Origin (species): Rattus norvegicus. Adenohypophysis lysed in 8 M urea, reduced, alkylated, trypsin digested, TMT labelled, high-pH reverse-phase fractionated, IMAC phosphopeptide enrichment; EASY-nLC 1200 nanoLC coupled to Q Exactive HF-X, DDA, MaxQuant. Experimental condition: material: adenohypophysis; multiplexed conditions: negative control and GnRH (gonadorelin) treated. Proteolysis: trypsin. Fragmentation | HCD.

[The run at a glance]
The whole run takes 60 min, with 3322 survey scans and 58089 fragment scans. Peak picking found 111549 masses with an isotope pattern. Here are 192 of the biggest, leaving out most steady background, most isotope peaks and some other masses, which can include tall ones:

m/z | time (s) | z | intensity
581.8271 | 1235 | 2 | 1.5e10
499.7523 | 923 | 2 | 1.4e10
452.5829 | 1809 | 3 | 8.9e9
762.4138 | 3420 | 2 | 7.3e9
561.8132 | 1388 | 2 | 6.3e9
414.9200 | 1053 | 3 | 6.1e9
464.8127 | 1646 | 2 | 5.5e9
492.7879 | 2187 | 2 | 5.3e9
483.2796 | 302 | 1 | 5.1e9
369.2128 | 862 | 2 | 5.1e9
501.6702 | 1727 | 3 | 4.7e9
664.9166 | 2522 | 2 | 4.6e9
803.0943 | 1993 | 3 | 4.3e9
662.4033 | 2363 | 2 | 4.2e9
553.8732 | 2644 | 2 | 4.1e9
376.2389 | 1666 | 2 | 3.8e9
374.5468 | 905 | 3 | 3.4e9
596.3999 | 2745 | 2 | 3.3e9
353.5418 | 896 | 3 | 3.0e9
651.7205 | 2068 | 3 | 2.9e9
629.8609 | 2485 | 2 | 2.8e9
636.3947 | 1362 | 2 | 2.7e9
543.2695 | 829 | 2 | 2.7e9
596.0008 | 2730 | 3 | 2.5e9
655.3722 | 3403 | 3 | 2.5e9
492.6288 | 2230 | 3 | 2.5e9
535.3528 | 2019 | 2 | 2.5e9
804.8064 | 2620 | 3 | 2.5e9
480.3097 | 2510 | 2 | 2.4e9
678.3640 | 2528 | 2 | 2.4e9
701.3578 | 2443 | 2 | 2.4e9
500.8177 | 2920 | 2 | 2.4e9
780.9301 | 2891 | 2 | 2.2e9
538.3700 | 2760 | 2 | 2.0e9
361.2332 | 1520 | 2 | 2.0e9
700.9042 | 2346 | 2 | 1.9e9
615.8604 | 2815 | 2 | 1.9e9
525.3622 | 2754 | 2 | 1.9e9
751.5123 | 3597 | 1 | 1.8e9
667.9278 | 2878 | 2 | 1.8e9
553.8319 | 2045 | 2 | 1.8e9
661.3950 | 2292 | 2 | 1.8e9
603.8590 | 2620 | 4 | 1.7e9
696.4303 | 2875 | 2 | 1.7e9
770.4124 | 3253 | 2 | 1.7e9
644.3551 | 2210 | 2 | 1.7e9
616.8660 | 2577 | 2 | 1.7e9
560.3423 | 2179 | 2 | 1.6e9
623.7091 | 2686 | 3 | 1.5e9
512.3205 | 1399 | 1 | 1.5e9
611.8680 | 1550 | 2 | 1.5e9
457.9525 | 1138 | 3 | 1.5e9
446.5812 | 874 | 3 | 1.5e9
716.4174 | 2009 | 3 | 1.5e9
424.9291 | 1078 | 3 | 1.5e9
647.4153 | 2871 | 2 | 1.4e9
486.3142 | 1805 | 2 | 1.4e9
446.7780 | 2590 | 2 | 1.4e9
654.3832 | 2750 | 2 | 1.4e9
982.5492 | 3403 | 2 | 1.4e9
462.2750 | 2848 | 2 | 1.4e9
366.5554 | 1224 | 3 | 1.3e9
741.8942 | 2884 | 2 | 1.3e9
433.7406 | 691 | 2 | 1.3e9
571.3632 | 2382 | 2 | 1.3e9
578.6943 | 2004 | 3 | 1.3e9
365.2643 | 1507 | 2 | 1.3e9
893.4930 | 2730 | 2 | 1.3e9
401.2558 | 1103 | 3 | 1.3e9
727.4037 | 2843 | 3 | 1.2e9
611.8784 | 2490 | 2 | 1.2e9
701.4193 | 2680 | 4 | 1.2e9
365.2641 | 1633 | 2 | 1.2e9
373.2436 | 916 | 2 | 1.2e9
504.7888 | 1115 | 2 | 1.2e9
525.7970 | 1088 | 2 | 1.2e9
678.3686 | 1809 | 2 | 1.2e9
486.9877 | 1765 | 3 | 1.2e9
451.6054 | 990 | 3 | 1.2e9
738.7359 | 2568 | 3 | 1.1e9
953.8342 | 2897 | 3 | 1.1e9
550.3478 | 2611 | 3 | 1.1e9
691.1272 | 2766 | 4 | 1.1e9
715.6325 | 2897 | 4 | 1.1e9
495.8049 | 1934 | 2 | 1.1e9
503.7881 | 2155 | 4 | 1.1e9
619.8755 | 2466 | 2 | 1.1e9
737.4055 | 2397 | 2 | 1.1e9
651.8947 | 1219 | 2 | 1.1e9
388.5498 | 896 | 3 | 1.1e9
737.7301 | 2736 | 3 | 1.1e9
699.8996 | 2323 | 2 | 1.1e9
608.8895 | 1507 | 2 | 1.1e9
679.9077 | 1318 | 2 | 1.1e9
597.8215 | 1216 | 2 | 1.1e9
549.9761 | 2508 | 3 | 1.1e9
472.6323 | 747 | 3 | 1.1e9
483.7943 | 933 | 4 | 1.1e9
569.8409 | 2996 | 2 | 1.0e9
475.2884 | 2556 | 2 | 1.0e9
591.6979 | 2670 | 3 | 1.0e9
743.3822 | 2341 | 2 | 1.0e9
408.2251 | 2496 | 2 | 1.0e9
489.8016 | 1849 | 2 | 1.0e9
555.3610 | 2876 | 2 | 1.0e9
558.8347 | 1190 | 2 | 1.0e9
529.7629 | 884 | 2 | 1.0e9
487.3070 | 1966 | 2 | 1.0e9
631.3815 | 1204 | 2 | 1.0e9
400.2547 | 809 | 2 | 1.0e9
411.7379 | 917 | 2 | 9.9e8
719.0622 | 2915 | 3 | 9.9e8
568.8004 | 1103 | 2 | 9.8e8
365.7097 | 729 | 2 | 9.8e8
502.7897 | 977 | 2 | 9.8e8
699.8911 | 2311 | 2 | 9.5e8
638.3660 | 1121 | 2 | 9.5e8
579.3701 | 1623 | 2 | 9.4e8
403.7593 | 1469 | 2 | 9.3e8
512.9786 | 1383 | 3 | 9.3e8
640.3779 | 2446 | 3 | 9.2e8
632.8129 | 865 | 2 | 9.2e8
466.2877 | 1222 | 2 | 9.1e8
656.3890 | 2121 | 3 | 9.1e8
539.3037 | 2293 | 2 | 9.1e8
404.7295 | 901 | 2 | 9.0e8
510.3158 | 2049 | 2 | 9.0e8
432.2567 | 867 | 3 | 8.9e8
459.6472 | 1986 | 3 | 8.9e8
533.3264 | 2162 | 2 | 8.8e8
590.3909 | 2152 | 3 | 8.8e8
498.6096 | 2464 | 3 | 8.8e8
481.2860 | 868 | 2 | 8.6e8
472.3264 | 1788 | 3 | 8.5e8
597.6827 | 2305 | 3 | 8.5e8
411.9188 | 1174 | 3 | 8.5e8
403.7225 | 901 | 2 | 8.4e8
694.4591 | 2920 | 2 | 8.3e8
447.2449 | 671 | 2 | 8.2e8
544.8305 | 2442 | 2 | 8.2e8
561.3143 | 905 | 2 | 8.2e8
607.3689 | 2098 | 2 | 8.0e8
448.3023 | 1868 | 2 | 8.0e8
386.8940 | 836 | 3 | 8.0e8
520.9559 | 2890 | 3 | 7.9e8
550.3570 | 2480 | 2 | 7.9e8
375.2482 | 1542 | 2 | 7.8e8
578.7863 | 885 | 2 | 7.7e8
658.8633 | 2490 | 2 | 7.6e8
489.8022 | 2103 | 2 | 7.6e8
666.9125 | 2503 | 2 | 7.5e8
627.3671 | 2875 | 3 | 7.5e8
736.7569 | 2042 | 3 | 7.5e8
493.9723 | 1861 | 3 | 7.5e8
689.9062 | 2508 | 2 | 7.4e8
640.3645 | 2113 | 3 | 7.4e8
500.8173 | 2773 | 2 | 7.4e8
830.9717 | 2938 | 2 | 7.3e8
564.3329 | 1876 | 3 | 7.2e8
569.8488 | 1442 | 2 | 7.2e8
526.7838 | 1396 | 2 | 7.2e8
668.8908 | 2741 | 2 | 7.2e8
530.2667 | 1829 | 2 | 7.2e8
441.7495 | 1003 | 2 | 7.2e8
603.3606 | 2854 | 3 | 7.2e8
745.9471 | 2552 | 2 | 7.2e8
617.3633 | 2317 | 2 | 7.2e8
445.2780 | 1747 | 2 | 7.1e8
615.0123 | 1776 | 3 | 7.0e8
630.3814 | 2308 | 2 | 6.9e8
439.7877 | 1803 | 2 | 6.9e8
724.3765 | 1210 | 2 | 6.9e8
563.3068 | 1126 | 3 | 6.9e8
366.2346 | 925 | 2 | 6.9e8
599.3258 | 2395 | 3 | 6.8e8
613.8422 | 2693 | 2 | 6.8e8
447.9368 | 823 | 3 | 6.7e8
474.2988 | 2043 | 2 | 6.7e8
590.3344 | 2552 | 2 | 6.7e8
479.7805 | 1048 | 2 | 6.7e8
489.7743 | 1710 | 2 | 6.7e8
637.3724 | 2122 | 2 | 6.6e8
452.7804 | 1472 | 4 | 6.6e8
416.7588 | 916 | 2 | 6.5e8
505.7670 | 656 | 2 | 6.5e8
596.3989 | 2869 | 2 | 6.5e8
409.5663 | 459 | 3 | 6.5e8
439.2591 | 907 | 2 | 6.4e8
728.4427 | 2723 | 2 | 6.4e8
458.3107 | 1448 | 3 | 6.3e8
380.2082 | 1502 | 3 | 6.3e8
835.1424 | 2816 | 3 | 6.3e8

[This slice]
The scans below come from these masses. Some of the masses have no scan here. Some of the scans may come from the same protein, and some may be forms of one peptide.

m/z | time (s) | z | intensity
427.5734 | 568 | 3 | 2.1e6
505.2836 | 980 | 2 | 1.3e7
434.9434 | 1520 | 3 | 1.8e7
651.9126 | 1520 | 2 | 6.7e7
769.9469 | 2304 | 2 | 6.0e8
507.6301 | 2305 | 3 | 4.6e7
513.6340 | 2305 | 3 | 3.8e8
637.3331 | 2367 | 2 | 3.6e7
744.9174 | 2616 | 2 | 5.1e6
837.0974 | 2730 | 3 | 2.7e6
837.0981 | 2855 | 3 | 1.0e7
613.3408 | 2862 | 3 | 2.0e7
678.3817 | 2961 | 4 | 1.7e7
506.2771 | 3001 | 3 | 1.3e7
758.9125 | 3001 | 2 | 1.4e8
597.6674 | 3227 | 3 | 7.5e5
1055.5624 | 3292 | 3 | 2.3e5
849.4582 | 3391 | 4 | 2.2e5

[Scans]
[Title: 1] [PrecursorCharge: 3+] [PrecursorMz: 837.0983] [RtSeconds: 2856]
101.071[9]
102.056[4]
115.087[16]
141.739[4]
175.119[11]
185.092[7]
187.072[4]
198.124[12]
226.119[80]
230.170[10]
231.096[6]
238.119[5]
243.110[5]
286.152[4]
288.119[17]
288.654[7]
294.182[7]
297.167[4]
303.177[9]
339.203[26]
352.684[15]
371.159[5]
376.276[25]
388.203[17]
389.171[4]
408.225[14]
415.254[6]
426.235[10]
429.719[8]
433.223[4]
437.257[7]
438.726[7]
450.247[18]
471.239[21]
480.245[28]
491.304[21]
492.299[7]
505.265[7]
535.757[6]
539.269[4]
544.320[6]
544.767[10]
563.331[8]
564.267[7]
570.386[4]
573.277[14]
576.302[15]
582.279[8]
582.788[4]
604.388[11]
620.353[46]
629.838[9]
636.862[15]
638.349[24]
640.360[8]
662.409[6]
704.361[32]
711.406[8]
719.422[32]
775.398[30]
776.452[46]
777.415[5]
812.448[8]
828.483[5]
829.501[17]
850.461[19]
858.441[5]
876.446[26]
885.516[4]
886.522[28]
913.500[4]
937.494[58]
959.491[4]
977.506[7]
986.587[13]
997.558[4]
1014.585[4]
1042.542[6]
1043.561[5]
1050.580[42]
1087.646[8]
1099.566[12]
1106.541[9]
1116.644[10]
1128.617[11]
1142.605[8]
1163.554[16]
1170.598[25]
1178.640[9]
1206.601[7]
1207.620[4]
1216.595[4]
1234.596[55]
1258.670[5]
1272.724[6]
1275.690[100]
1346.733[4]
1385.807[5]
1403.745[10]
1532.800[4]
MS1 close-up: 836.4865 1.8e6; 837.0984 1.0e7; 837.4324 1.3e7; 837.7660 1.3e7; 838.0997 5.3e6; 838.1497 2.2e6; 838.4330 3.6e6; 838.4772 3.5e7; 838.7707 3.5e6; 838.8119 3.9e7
Leading candidate: [TMT6plex]-M[Oxidation]QAQATTEGAPQLSMVGLFQR [0.99]
Source protein: Mitochondrial adenyl nucleotide antiporter SLC25A24 (Slc25a24, B1WC67)
Labelled peaks:
101.071 imm. Q
102.056 imm. E
175.119 y1
187.072 int(EG)
198.124 int(PQ-CO)
226.119 int(PQ)
230.170 whole tag
231.096 int(TE)
286.152 y2-NH3
288.119 int(TEG)
303.177 y2
339.203 int(PQL)
389.171 int(TTEG)
426.235 int(PQLS)
433.223 y3-NH3
450.247 y3
505.265 b2
563.331 y4
576.302 b3
620.353 y5
629.838 y11-NH3²⁺
638.349 y11²⁺
640.360 b4-CH4SO
704.361 b4
719.422 y6
775.398 b5
812.448 b6-CH4SO
850.461 y7
858.441 b6-H2O
876.446 b6
913.500 b7-CH4SO
937.494 y8
959.491 b7-H2O
1042.542 b8-CH4SO
1050.580 y9
1099.566 b9-CH4SO
1106.541 b8
1163.554 b9
1170.598 b10-CH4SO
1178.640 y10
1206.601 a10
1216.595 b10-H2O
1234.596 b10
1258.670 y11-NH3
1275.690 y11
1346.733 y12
1403.745 y13
1532.800 y14

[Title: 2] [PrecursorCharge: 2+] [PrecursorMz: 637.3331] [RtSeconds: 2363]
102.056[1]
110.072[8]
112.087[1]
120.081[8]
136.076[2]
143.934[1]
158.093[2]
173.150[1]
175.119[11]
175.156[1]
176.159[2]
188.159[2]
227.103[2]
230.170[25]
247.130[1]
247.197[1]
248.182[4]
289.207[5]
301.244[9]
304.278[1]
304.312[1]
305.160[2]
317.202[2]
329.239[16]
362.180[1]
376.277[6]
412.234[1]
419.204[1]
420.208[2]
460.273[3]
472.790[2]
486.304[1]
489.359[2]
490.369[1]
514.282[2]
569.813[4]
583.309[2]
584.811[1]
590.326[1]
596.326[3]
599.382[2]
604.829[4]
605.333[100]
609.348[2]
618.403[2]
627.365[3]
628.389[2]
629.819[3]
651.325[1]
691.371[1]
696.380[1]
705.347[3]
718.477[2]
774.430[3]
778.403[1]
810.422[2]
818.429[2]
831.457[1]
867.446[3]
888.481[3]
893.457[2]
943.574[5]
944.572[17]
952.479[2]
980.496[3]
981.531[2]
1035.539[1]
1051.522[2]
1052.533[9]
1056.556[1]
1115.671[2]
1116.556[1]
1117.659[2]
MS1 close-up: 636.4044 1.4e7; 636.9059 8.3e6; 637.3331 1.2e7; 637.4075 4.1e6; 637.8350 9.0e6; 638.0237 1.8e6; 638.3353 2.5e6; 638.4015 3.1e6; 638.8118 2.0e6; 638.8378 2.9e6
Leading candidate: [TMT6plex]-SM[Oxidation]NIFGGFR [0.90]
Source protein: Mitochondrial adenyl nucleotide antiporter SLC25A24 (Slc25a24, B1WC67)
Labelled peaks:
112.087 imm. R-NH3
120.081 imm. F
158.093 y1-NH3
175.119 y1
230.170 whole tag
289.207 a1
305.160 y2-NH3
317.202 b1
362.180 y3-NH3
419.204 y4-NH3
514.282 b3-CH4SO
583.309 y5
605.333 prec-CH4SO²⁺
627.365 b4-CH4SO
691.371 b4
696.380 y6
810.422 y7
831.457 b6-CH4SO
888.481 b7-CH4SO
952.479 b7

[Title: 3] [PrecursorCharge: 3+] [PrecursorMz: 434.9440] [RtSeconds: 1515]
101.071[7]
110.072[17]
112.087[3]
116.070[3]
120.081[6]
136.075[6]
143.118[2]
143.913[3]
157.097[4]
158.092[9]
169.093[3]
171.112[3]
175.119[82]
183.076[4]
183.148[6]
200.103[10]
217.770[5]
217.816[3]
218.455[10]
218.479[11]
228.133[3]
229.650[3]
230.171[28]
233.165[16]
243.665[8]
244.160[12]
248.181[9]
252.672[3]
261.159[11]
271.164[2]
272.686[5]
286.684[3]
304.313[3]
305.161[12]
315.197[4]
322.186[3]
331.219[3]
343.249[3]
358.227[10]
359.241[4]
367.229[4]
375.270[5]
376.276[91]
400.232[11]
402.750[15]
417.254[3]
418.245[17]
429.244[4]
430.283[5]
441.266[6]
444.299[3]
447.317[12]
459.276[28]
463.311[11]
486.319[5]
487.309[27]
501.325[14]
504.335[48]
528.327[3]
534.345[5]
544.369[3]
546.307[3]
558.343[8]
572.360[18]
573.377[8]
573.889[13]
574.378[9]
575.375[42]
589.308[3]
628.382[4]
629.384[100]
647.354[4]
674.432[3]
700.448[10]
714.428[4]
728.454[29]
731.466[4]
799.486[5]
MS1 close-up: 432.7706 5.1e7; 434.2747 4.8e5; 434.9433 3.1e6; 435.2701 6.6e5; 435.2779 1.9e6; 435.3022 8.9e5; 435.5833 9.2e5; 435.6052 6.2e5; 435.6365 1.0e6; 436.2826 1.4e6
Leading candidate: [TMT6plex]-QTLGVAQK[TMT6plex] [0.99]
Source protein: Mitochondrial adenyl nucleotide antiporter SLC25A24 (Slc25a24, B1WC67)
Labelled peaks:
101.071 imm. Q
143.118 int(LG-CO)
157.097 int(GV)
171.112 int(LG)
200.103 int(AQ)
228.133 int(GVA)
230.171 whole tag
244.160 y2-NH3²⁺
252.672 y2²⁺
358.227 b1
376.276 y1
441.266 b2-H2O
459.276 b2
487.309 y2-NH3
504.335 y2
544.369 a3
558.343 y3-NH3
572.360 b3
575.375 y3
629.384 b4
674.432 y4
714.428 y5-NH3
728.454 b5
731.466 y5
799.486 b6

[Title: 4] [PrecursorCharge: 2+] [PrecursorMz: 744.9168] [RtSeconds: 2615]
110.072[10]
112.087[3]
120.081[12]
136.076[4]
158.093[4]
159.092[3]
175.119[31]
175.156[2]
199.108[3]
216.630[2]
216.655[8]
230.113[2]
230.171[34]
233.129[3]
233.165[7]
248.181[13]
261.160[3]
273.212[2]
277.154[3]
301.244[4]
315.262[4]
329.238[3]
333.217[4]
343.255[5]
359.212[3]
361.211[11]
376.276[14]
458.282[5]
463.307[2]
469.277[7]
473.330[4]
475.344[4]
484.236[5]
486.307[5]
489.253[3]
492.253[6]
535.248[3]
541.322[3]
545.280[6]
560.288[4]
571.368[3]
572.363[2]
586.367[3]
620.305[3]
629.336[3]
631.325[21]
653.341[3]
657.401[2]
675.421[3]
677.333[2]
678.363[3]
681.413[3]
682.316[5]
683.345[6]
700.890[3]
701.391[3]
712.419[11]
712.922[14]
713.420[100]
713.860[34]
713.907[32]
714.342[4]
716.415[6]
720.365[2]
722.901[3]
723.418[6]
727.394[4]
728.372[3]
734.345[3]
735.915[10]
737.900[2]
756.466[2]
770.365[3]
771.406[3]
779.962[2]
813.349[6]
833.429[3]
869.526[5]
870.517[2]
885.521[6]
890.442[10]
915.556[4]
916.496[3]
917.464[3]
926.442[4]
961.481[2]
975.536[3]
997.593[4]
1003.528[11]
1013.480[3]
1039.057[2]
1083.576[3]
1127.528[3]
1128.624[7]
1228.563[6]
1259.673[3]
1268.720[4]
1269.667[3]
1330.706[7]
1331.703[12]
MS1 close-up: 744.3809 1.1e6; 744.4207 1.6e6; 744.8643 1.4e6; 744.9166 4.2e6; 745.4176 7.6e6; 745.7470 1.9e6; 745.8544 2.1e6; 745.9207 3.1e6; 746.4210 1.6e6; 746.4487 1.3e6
Leading candidate: [TMT6plex]-MMQGGVGIPTIR [0.99]
Source protein: Casein kinase I isoform delta (Csnk1d, Q06486)
Labelled peaks:
112.087 imm. R-NH3
158.093 y1-NH3
175.119 y1
230.171 whole tag
333.217 a1
361.211 b1
469.277 y4-NH3
486.307 y4
492.253 b2
620.305 b3
677.333 b4
734.345 b5
735.915 prec-H2O²⁺
833.429 b6
869.526 y9
890.442 b7
975.536 a8
997.593 y10
1003.528 b8
1128.624 y11

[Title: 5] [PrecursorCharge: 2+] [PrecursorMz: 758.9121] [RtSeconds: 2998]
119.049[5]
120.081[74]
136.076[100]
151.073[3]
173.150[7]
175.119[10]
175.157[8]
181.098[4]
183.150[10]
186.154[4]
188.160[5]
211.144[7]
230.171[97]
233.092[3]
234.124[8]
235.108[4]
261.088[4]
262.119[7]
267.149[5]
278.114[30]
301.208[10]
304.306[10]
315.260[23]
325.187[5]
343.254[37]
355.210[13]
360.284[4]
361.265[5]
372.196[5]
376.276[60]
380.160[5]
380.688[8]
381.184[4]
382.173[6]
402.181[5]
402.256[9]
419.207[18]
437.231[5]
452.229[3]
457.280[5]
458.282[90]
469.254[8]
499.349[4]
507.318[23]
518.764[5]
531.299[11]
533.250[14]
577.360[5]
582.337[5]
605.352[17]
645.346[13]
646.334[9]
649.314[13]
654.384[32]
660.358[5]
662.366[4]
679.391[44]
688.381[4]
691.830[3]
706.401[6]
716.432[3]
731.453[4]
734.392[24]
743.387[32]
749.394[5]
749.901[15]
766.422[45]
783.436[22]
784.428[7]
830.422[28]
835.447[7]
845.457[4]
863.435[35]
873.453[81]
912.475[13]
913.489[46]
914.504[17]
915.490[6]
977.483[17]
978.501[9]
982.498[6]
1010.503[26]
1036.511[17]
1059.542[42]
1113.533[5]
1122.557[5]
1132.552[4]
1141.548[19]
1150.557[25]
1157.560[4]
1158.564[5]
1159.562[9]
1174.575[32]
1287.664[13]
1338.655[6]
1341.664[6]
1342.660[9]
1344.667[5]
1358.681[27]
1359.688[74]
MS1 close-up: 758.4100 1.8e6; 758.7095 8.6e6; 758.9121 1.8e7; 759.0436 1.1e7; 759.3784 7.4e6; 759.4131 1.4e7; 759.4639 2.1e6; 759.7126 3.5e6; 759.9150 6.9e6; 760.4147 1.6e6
Leading candidate: [TMT6plex]-LDFEEFMK[TMT6plex] [0.99]
Source protein: Mitochondrial adenyl nucleotide antiporter SLC25A24 (Slc25a24, B1WC67)
Labelled peaks:
120.081 imm. F
230.171 whole tag
315.260 a1
343.254 b1
376.276 y1
458.282 b2
507.318 y2
577.360 a3
605.352 b3
654.384 y3
706.401 a4
734.392 b4
749.901 prec-H2O²⁺
783.436 y4
835.447 a5
863.435 b5
912.475 y5
1010.503 b6
1059.542 y6
1141.548 b7
1174.575 y7

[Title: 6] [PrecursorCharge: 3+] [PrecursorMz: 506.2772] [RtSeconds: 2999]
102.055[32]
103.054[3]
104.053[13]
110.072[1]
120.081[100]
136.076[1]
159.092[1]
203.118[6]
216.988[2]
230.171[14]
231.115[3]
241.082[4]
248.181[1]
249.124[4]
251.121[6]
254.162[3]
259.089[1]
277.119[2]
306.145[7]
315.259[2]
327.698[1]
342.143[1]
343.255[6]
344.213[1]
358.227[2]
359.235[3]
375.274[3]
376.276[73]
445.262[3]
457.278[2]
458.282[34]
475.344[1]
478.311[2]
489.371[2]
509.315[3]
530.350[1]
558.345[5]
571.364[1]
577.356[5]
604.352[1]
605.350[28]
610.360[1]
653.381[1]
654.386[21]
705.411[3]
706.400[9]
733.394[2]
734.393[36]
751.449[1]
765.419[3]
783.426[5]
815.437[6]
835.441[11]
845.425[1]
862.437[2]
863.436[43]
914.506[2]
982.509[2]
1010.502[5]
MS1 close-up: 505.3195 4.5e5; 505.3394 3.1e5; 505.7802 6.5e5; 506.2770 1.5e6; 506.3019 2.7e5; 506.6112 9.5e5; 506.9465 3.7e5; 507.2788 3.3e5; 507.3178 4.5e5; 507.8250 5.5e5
Same neutral mass as scan 5, in a different charge state and at about the same time. Recurring here: scan 5's b2, b3, b4, b5, b6, y1, y3 and y4.
Leading candidate: [TMT6plex]-LDFEEFMK[TMT6plex] [0.99]
Source protein: Mitochondrial adenyl nucleotide antiporter SLC25A24 (Slc25a24, B1WC67)
Labelled peaks:
102.055 imm. E
104.053 imm. M
120.081 imm. F
230.171 whole tag
249.124 int(FE-CO)
254.162 y2²⁺
277.119 int(FE)
315.259 a1
327.698 y3²⁺
343.255 b1
376.276 y1
458.282 b2
577.356 a3
605.350 b3
654.386 y3
706.400 a4
734.393 b4
765.419 y4-H2O
783.426 y4
835.441 a5
845.425 b5-H2O
863.436 b5
982.509 a6
1010.502 b6

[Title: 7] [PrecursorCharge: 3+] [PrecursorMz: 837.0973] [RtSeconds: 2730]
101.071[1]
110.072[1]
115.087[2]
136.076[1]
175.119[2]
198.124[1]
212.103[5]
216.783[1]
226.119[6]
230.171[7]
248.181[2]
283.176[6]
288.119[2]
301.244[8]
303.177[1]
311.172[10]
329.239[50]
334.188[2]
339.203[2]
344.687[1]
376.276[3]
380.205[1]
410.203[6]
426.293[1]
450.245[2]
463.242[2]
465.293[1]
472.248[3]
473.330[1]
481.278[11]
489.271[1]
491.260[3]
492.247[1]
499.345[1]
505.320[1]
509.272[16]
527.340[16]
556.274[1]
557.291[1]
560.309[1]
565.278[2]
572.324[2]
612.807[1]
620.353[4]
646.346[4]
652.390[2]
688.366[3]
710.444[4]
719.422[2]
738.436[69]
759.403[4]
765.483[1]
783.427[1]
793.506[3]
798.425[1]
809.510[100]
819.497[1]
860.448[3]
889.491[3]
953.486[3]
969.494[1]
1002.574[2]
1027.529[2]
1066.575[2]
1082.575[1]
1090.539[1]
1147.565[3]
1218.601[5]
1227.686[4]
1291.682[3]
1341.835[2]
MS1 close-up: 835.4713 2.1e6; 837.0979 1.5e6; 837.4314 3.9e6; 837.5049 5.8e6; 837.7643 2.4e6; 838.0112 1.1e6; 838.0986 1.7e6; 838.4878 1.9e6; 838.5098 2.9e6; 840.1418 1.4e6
Same precursor as scan 1, but 2 min earlier. A modification may sit on another residue here, which would move the fragments between the two sites. Recurring here: that scan's y1, y2, y3, y5 and y6.
Leading candidate: [TMT6plex]-MQAQATTEGAPQLSM[Oxidation]VGLFQR [0.90]
Source protein: Mitochondrial adenyl nucleotide antiporter SLC25A24 (Slc25a24, B1WC67)
Labelled peaks:
101.071 imm. Q
175.119 y1
230.171 whole tag
303.177 y2
450.245 y3
472.248 b2-NH3
489.271 b2
560.309 b3
620.353 y5
646.346 y11²⁺
688.366 b4
719.422 y6
759.403 b5
860.448 b6
889.491 y8-CH4SO
953.486 y8
1002.574 y9-CH4SO
1066.575 y9
1090.539 b8
1147.565 b9
1218.601 b10
1227.686 y11-CH4SO
1291.682 y11

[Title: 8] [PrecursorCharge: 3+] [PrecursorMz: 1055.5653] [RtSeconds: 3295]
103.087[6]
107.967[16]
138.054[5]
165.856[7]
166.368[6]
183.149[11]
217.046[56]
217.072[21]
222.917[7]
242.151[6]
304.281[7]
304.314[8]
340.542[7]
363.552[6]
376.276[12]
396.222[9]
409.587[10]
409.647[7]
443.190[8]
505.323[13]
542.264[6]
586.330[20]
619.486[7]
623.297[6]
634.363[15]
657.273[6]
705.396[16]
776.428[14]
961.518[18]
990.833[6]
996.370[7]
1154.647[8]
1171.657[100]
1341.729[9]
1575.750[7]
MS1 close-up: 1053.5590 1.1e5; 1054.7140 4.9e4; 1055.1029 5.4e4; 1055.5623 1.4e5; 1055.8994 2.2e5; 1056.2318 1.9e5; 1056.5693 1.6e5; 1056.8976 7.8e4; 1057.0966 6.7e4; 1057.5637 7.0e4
Leading candidate: NGDGVVDIGELQQGLQSLGIPLGQAAEEK[TMT6plex] [0.90]
Source protein: Mitochondrial adenyl nucleotide antiporter SLC25A24 (Slc25a24, B1WC67)
Labelled peaks:
242.151 int(LQ)
376.276 y1
443.190 b5
505.323 y2
542.264 b6
586.330 y9²⁺
634.363 y3
705.396 y4
776.428 y5
961.518 y7
1154.647 y9-NH3
1171.657 y9

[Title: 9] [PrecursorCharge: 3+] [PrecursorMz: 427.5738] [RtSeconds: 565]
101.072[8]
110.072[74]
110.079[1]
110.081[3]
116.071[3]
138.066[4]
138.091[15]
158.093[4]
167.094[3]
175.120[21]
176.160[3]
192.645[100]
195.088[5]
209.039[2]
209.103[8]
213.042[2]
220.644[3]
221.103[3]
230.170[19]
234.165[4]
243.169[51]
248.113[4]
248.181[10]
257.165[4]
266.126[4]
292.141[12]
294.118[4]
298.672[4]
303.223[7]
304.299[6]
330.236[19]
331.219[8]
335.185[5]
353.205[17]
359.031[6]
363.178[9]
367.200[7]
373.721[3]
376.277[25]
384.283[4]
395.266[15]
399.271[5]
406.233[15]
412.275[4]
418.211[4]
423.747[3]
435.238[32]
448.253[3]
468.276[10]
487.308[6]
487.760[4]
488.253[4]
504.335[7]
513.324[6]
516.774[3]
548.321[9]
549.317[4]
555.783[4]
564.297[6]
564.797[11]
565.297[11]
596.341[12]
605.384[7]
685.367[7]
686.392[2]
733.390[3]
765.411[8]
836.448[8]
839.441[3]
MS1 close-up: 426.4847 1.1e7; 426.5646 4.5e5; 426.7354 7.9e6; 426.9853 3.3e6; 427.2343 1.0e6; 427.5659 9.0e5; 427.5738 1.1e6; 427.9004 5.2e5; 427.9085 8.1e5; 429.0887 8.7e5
Leading candidate: [TMT6plex]-THQHIPYR [0.99]
Source protein: Casein kinase I isoform delta (Csnk1d, Q06486)
Labelled peaks:
101.072 imm. Q
110.072 imm. H
158.093 y1-NH3
175.120 y1
230.170 whole tag
298.672 b3²⁺
303.223 a1
331.219 b1
367.200 b4²⁺
418.211 y3-NH3
423.747 b5²⁺
435.238 y3
468.276 b2
548.321 y4
596.341 b3
685.367 y5
733.390 b4

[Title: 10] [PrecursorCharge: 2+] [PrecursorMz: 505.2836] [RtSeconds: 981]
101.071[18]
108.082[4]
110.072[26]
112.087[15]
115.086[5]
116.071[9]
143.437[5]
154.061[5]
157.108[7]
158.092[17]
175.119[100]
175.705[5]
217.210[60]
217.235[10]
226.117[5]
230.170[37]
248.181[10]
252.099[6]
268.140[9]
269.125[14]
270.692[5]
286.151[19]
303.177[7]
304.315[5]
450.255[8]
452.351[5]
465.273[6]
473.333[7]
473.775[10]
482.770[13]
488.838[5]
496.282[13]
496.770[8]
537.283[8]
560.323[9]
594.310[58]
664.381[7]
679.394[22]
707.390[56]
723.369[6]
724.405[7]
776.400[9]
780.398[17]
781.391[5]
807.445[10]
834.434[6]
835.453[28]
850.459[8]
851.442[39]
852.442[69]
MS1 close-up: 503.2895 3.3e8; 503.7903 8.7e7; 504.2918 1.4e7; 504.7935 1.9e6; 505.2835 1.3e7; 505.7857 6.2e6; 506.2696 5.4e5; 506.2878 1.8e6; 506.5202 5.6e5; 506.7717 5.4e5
Leading candidate: [TMT6plex]-GYSGLQR [0.90]
Source protein: 2'-5'-oligoadenylate synthase-like protein 1 (Oasl, G3V645)
Labelled peaks:
101.071 imm. Q
112.087 imm. R-NH3
157.108 y1-H2O
158.092 y1-NH3
175.119 y1
230.170 whole tag
286.151 y2-NH3
303.177 y2
450.255 b2
496.282 prec-H2O²⁺
496.770 prec-NH3²⁺
537.283 b3
560.323 y5
594.310 b4
679.394 a5
707.390 b5
723.369 y6
835.453 b6

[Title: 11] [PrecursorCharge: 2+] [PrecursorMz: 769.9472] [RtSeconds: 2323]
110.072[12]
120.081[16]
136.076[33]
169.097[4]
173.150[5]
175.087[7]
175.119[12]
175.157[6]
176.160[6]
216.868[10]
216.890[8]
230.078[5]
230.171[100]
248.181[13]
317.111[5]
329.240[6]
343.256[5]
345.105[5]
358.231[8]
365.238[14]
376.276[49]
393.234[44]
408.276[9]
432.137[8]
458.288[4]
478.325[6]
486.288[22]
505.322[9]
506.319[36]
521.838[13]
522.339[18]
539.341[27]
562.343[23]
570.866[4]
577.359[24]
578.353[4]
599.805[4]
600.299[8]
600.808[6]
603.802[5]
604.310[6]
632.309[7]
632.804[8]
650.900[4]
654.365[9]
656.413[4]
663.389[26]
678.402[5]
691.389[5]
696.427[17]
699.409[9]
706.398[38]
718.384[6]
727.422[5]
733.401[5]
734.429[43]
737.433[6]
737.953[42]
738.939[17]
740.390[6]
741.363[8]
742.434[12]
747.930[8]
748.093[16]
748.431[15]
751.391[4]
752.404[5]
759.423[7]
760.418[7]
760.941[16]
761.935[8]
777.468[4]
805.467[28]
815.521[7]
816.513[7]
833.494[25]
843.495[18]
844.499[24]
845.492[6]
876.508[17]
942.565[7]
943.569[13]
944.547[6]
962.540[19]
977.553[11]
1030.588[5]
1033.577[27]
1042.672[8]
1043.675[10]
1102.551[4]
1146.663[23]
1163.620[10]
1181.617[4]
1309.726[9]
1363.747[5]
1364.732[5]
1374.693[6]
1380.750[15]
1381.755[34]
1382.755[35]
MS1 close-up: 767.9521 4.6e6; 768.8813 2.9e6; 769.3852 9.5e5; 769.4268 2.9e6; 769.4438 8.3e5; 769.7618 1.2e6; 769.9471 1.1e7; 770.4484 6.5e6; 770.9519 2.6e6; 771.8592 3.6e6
Leading candidate: [TMT6plex]-YLAEVATGEK[TMT6plex] [0.99]
Source protein: 14-3-3 protein gamma (Ywhag, P61983)
Labelled peaks:
136.076 imm. Y
230.171 whole tag
365.238 a1
376.276 y1
393.234 b1
478.325 a2
505.322 y2
506.319 b2
562.343 y3
577.359 b3
663.389 y4
678.402 a4
706.398 b4
734.429 y5
760.941 prec-H2O²⁺
805.467 b5
833.494 y6
876.508 b6
962.540 y7
977.553 b7
1033.577 y8
1146.663 y9
1163.620 b9

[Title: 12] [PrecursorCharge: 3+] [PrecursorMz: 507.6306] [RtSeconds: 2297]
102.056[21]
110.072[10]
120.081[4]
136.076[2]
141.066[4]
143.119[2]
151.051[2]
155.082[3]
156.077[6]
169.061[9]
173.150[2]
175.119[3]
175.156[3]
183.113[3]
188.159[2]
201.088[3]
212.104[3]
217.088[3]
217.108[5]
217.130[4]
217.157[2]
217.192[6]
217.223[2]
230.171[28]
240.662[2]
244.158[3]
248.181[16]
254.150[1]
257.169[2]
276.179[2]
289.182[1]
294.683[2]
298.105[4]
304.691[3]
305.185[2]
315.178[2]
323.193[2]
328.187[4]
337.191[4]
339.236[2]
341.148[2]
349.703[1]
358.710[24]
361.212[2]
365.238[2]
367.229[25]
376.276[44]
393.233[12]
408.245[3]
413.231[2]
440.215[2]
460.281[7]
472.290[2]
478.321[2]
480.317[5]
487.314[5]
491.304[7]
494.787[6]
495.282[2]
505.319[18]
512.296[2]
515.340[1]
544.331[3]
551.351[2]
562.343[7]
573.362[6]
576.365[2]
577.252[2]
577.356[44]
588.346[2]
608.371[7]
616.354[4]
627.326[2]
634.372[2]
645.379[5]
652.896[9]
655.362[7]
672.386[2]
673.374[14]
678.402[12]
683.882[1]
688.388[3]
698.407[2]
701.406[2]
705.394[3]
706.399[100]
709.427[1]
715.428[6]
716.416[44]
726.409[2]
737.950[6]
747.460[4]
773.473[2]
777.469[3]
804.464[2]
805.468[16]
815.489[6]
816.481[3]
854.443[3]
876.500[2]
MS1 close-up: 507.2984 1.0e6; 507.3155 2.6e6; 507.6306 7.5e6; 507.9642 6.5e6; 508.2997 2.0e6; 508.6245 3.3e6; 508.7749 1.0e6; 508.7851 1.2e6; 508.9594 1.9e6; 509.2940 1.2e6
Leading candidate: unassigned

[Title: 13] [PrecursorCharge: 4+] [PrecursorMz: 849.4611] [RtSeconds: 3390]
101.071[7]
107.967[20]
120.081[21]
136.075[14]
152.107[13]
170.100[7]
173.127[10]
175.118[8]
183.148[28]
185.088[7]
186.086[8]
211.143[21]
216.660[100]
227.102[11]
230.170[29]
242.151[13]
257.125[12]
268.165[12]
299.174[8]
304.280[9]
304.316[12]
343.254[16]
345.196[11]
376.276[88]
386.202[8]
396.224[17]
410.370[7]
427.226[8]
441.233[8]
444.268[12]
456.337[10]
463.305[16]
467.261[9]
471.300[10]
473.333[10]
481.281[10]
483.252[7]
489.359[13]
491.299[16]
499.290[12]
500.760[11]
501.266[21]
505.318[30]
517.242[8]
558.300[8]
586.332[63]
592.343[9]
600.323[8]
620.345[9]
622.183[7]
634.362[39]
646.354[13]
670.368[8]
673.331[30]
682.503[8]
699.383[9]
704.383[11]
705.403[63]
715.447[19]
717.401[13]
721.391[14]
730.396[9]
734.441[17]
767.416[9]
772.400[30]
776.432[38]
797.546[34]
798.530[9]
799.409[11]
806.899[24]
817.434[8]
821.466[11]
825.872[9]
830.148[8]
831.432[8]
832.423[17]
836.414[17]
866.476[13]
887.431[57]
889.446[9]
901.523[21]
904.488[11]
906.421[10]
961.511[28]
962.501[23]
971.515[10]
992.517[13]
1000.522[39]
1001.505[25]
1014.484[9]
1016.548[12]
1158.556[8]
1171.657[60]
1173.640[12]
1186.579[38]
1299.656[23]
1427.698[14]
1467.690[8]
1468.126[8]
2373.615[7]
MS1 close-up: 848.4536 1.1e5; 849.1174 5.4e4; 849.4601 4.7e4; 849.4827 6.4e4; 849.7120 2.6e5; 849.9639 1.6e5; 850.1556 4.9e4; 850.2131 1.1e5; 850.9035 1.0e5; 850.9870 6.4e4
Against scan 8, the neutral mass is about 230.14 Da heavier. Shared peaks include scan 8's y1, y2, y3, y4, y5, y7, y9 and y9²⁺. Moved by the same mass: scan 8's b5 to 673.331, b6 to 772.400.
Leading candidate: [TMT6plex]-N[Deamidated]GDGVVDIGELQQGLQSLGIPLGQAAEEK[TMT6plex] [0.98]
Source protein: Mitochondrial adenyl nucleotide antiporter SLC25A24 (Slc25a24, B1WC67)
Labelled peaks:
101.071 imm. Q
230.170 whole tag
257.125 int(GQA)
268.165 int(GIP)
345.196 b1
376.276 y1
386.202 int(GLQS)
396.224 int(PLGQ)
427.226 int(LQQG)
467.261 int(PLGQA)
505.318 y2
517.242 b3
586.332 y9²⁺
634.362 y3
673.331 b5
705.403 y4
772.400 b6
776.432 y5
887.431 b7
904.488 y6
961.511 y7
1000.522 b8
1171.657 y9
1186.579 b10
1299.656 b11
1427.698 b12

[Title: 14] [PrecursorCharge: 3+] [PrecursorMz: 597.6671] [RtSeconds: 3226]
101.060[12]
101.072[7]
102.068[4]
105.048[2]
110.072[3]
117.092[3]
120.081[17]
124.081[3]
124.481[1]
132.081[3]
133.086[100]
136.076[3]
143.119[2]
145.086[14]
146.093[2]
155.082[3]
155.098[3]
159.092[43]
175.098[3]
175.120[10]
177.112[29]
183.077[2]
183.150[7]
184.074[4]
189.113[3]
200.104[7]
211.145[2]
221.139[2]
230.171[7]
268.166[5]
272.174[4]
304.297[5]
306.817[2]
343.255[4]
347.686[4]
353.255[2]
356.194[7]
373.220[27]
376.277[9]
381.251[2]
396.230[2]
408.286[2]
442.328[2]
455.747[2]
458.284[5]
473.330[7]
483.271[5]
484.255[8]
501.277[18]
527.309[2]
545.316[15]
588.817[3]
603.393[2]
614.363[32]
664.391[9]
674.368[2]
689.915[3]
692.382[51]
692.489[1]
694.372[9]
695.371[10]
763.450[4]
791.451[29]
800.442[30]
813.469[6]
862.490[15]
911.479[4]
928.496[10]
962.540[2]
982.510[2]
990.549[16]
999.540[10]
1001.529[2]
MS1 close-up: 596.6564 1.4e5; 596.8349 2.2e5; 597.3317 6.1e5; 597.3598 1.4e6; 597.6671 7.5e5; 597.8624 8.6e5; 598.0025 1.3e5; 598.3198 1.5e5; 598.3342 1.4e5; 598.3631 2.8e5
Leading candidate: [TMT6plex]-LDSFVAQWLQPTR picked at isotope +1 [0.99]
Source protein: 2'-5'-oligoadenylate synthase-like protein 1 (Oasl, G3V645)
Labelled peaks:
101.072 imm. Q
120.081 imm. F
159.092 imm. W
175.120 y1
200.104 int(AQ)
230.171 whole tag
343.255 b1
356.194 y3-NH3
373.220 y3
455.747 y7-H2O²⁺
458.284 b2
483.271 y4-H2O
484.255 y4-NH3
501.277 y4
527.309 b3-H2O
545.316 b3
614.363 y5
664.391 a4
674.368 b4-H2O
692.382 b4
791.451 b5
800.442 y6
862.490 b6
911.479 y7-NH3
928.496 y7
982.510 y8-NH3
990.549 b7
999.540 y8

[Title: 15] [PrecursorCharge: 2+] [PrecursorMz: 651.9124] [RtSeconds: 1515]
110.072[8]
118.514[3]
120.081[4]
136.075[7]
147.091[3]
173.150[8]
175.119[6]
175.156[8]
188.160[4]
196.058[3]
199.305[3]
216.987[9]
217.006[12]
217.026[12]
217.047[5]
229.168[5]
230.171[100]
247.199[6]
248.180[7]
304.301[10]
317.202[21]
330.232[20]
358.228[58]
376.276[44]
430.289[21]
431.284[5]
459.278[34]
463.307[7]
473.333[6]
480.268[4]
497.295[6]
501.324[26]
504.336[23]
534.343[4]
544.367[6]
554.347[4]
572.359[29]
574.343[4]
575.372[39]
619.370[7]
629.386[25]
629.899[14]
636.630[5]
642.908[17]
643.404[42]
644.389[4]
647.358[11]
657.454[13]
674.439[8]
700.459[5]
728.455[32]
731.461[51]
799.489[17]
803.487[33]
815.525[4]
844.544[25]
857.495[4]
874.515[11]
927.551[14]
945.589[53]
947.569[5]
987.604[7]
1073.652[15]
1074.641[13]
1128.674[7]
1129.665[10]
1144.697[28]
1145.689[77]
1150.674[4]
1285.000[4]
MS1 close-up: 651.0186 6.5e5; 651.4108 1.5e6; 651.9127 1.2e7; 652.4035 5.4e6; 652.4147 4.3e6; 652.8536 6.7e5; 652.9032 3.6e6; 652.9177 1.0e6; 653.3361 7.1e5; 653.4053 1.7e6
The same neutral mass as scan 3, at another charge and at about the same time. Recurring here: scan 3's b4, b5, b6, y1, y2, y3, y4 and y5.
Leading candidate: [TMT6plex]-QTLGVAQK[TMT6plex] [0.99]
Source protein: Mitochondrial adenyl nucleotide antiporter SLC25A24 (Slc25a24, B1WC67)
Labelled peaks:
230.171 whole tag
330.232 a1
358.228 b1
376.276 y1
431.284 a2
459.278 b2
504.336 y2
544.367 a3
554.347 b3-H2O
572.359 b3
575.372 y3
629.386 b4
642.908 prec-H2O²⁺
643.404 prec-NH3²⁺
674.439 y4
700.459 a5
728.455 b5
731.461 y5
799.489 b6
844.544 y6
927.551 b7
945.589 y7
Another precursor seems to contribute: [TMT6plex]-SLAPTAASK[TMT6plex], charge 2, m/z 652.40; its peaks: b2 430.289, y2 463.307, b3 501.324, y3 534.343, y6 803.487, y7 874.515, y8 987.604

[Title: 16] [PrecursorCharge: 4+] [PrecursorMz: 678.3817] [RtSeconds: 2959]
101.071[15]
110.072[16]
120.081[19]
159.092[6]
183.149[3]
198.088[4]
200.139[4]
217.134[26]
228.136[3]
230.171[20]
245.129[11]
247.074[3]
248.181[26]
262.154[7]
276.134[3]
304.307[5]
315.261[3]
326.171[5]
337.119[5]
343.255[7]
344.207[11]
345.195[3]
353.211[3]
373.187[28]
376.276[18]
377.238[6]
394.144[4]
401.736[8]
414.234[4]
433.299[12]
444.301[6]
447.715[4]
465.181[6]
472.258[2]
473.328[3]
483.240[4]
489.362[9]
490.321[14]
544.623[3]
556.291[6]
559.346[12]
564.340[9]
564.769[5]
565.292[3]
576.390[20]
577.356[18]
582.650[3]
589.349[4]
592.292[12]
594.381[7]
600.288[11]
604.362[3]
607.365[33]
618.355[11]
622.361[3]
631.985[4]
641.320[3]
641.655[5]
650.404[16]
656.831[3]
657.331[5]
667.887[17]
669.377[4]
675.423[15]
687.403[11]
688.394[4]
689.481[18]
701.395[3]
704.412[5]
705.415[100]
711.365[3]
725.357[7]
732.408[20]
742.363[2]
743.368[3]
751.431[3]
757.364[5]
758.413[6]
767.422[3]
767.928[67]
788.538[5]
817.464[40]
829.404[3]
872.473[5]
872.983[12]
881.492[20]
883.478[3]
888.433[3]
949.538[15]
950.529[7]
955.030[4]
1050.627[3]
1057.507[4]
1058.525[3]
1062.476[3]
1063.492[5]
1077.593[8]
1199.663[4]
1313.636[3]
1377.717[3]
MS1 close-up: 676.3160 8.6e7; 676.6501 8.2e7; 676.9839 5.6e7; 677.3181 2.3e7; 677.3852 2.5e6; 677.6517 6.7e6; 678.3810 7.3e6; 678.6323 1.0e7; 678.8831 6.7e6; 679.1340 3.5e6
Leading candidate: [TMT6plex]-NPDGGSHAYAIHPLDFVLSLK[TMT6plex] picked at isotope +1 [0.90]
Source protein: 2'-5'-oligoadenylate synthase-like protein 1 (Oasl, G3V645)
Labelled peaks:
110.072 imm. H
120.081 imm. F
230.171 whole tag
344.207 b1
376.276 y1
447.715 b7²⁺
483.240 b8²⁺
489.362 y2
556.291 b3
564.769 b9²⁺
576.390 y3
592.292 b15³⁺
600.288 b10²⁺
641.320 b16³⁺
641.655 b16³⁺ 13C
656.831 b11²⁺
657.331 b11²⁺ 13C
689.481 y4
725.357 b12²⁺
757.364 b6
788.538 y5
1050.627 y7
1058.525 b18-H2O²⁺
1077.593 y18²⁺

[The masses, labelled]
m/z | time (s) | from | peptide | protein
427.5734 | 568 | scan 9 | [TMT6plex]-THQHIPYR | Csnk1d
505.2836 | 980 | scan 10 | [TMT6plex]-GYSGLQR | Oasl
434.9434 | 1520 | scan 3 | [TMT6plex]-QTLGVAQK[TMT6plex] | Slc25a24
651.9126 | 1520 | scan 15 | [TMT6plex]-QTLGVAQK[TMT6plex] | Slc25a24
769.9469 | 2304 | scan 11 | [TMT6plex]-YLAEVATGEK[TMT6plex] | Ywhag
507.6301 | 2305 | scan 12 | unknown | -
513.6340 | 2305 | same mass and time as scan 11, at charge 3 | [TMT6plex]-YLAEVATGEK[TMT6plex] | Ywhag
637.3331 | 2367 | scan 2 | [TMT6plex]-SM[Oxidation]NIFGGFR | Slc25a24
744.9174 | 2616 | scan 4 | [TMT6plex]-MMQGGVGIPTIR | Csnk1d
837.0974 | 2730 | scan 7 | [TMT6plex]-MQAQATTEGAPQLSM[Oxidation]VGLFQR | Slc25a24
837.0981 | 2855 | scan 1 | [TMT6plex]-M[Oxidation]QAQATTEGAPQLSMVGLFQR | Slc25a24
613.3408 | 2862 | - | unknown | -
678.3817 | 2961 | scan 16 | [TMT6plex]-NPDGGSHAYAIHPLDFVLSLK[TMT6plex] picked at isotope +1 | Oasl
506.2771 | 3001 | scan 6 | [TMT6plex]-LDFEEFMK[TMT6plex] | Slc25a24
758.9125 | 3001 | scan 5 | [TMT6plex]-LDFEEFMK[TMT6plex] | Slc25a24
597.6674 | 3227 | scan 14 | [TMT6plex]-LDSFVAQWLQPTR picked at isotope +1 | Oasl
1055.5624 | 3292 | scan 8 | NGDGVVDIGELQQGLQSLGIPLGQAAEEK[TMT6plex] | Slc25a24
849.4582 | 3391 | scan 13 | [TMT6plex]-N[Deamidated]GDGVVDIGELQQGLQSLGIPLGQAAEEK[TMT6plex] | Slc25a24

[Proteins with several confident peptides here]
- Scans 1, 2, 3, 5, 6, 7, 8, 13 and 15: 5 peptides of Mitochondrial adenyl nucleotide antiporter SLC25A24 (Slc25a24, B1WC67). These scans cover residues 34-62, 75-82, 229-237, 411-431 and 468-475 of its 475 residues.
- Scans 4 and 9: 2 peptides of Casein kinase I isoform delta (Csnk1d, Q06486). These scans cover residues 58-69 and 161-168 of its 415 residues.
- Scans 10, 14 and 16: 3 peptides of 2'-5'-oligoadenylate synthase-like protein 1 (Oasl, G3V645). These scans cover residues 15-27, 385-391 and 437-457 of its 512 residues.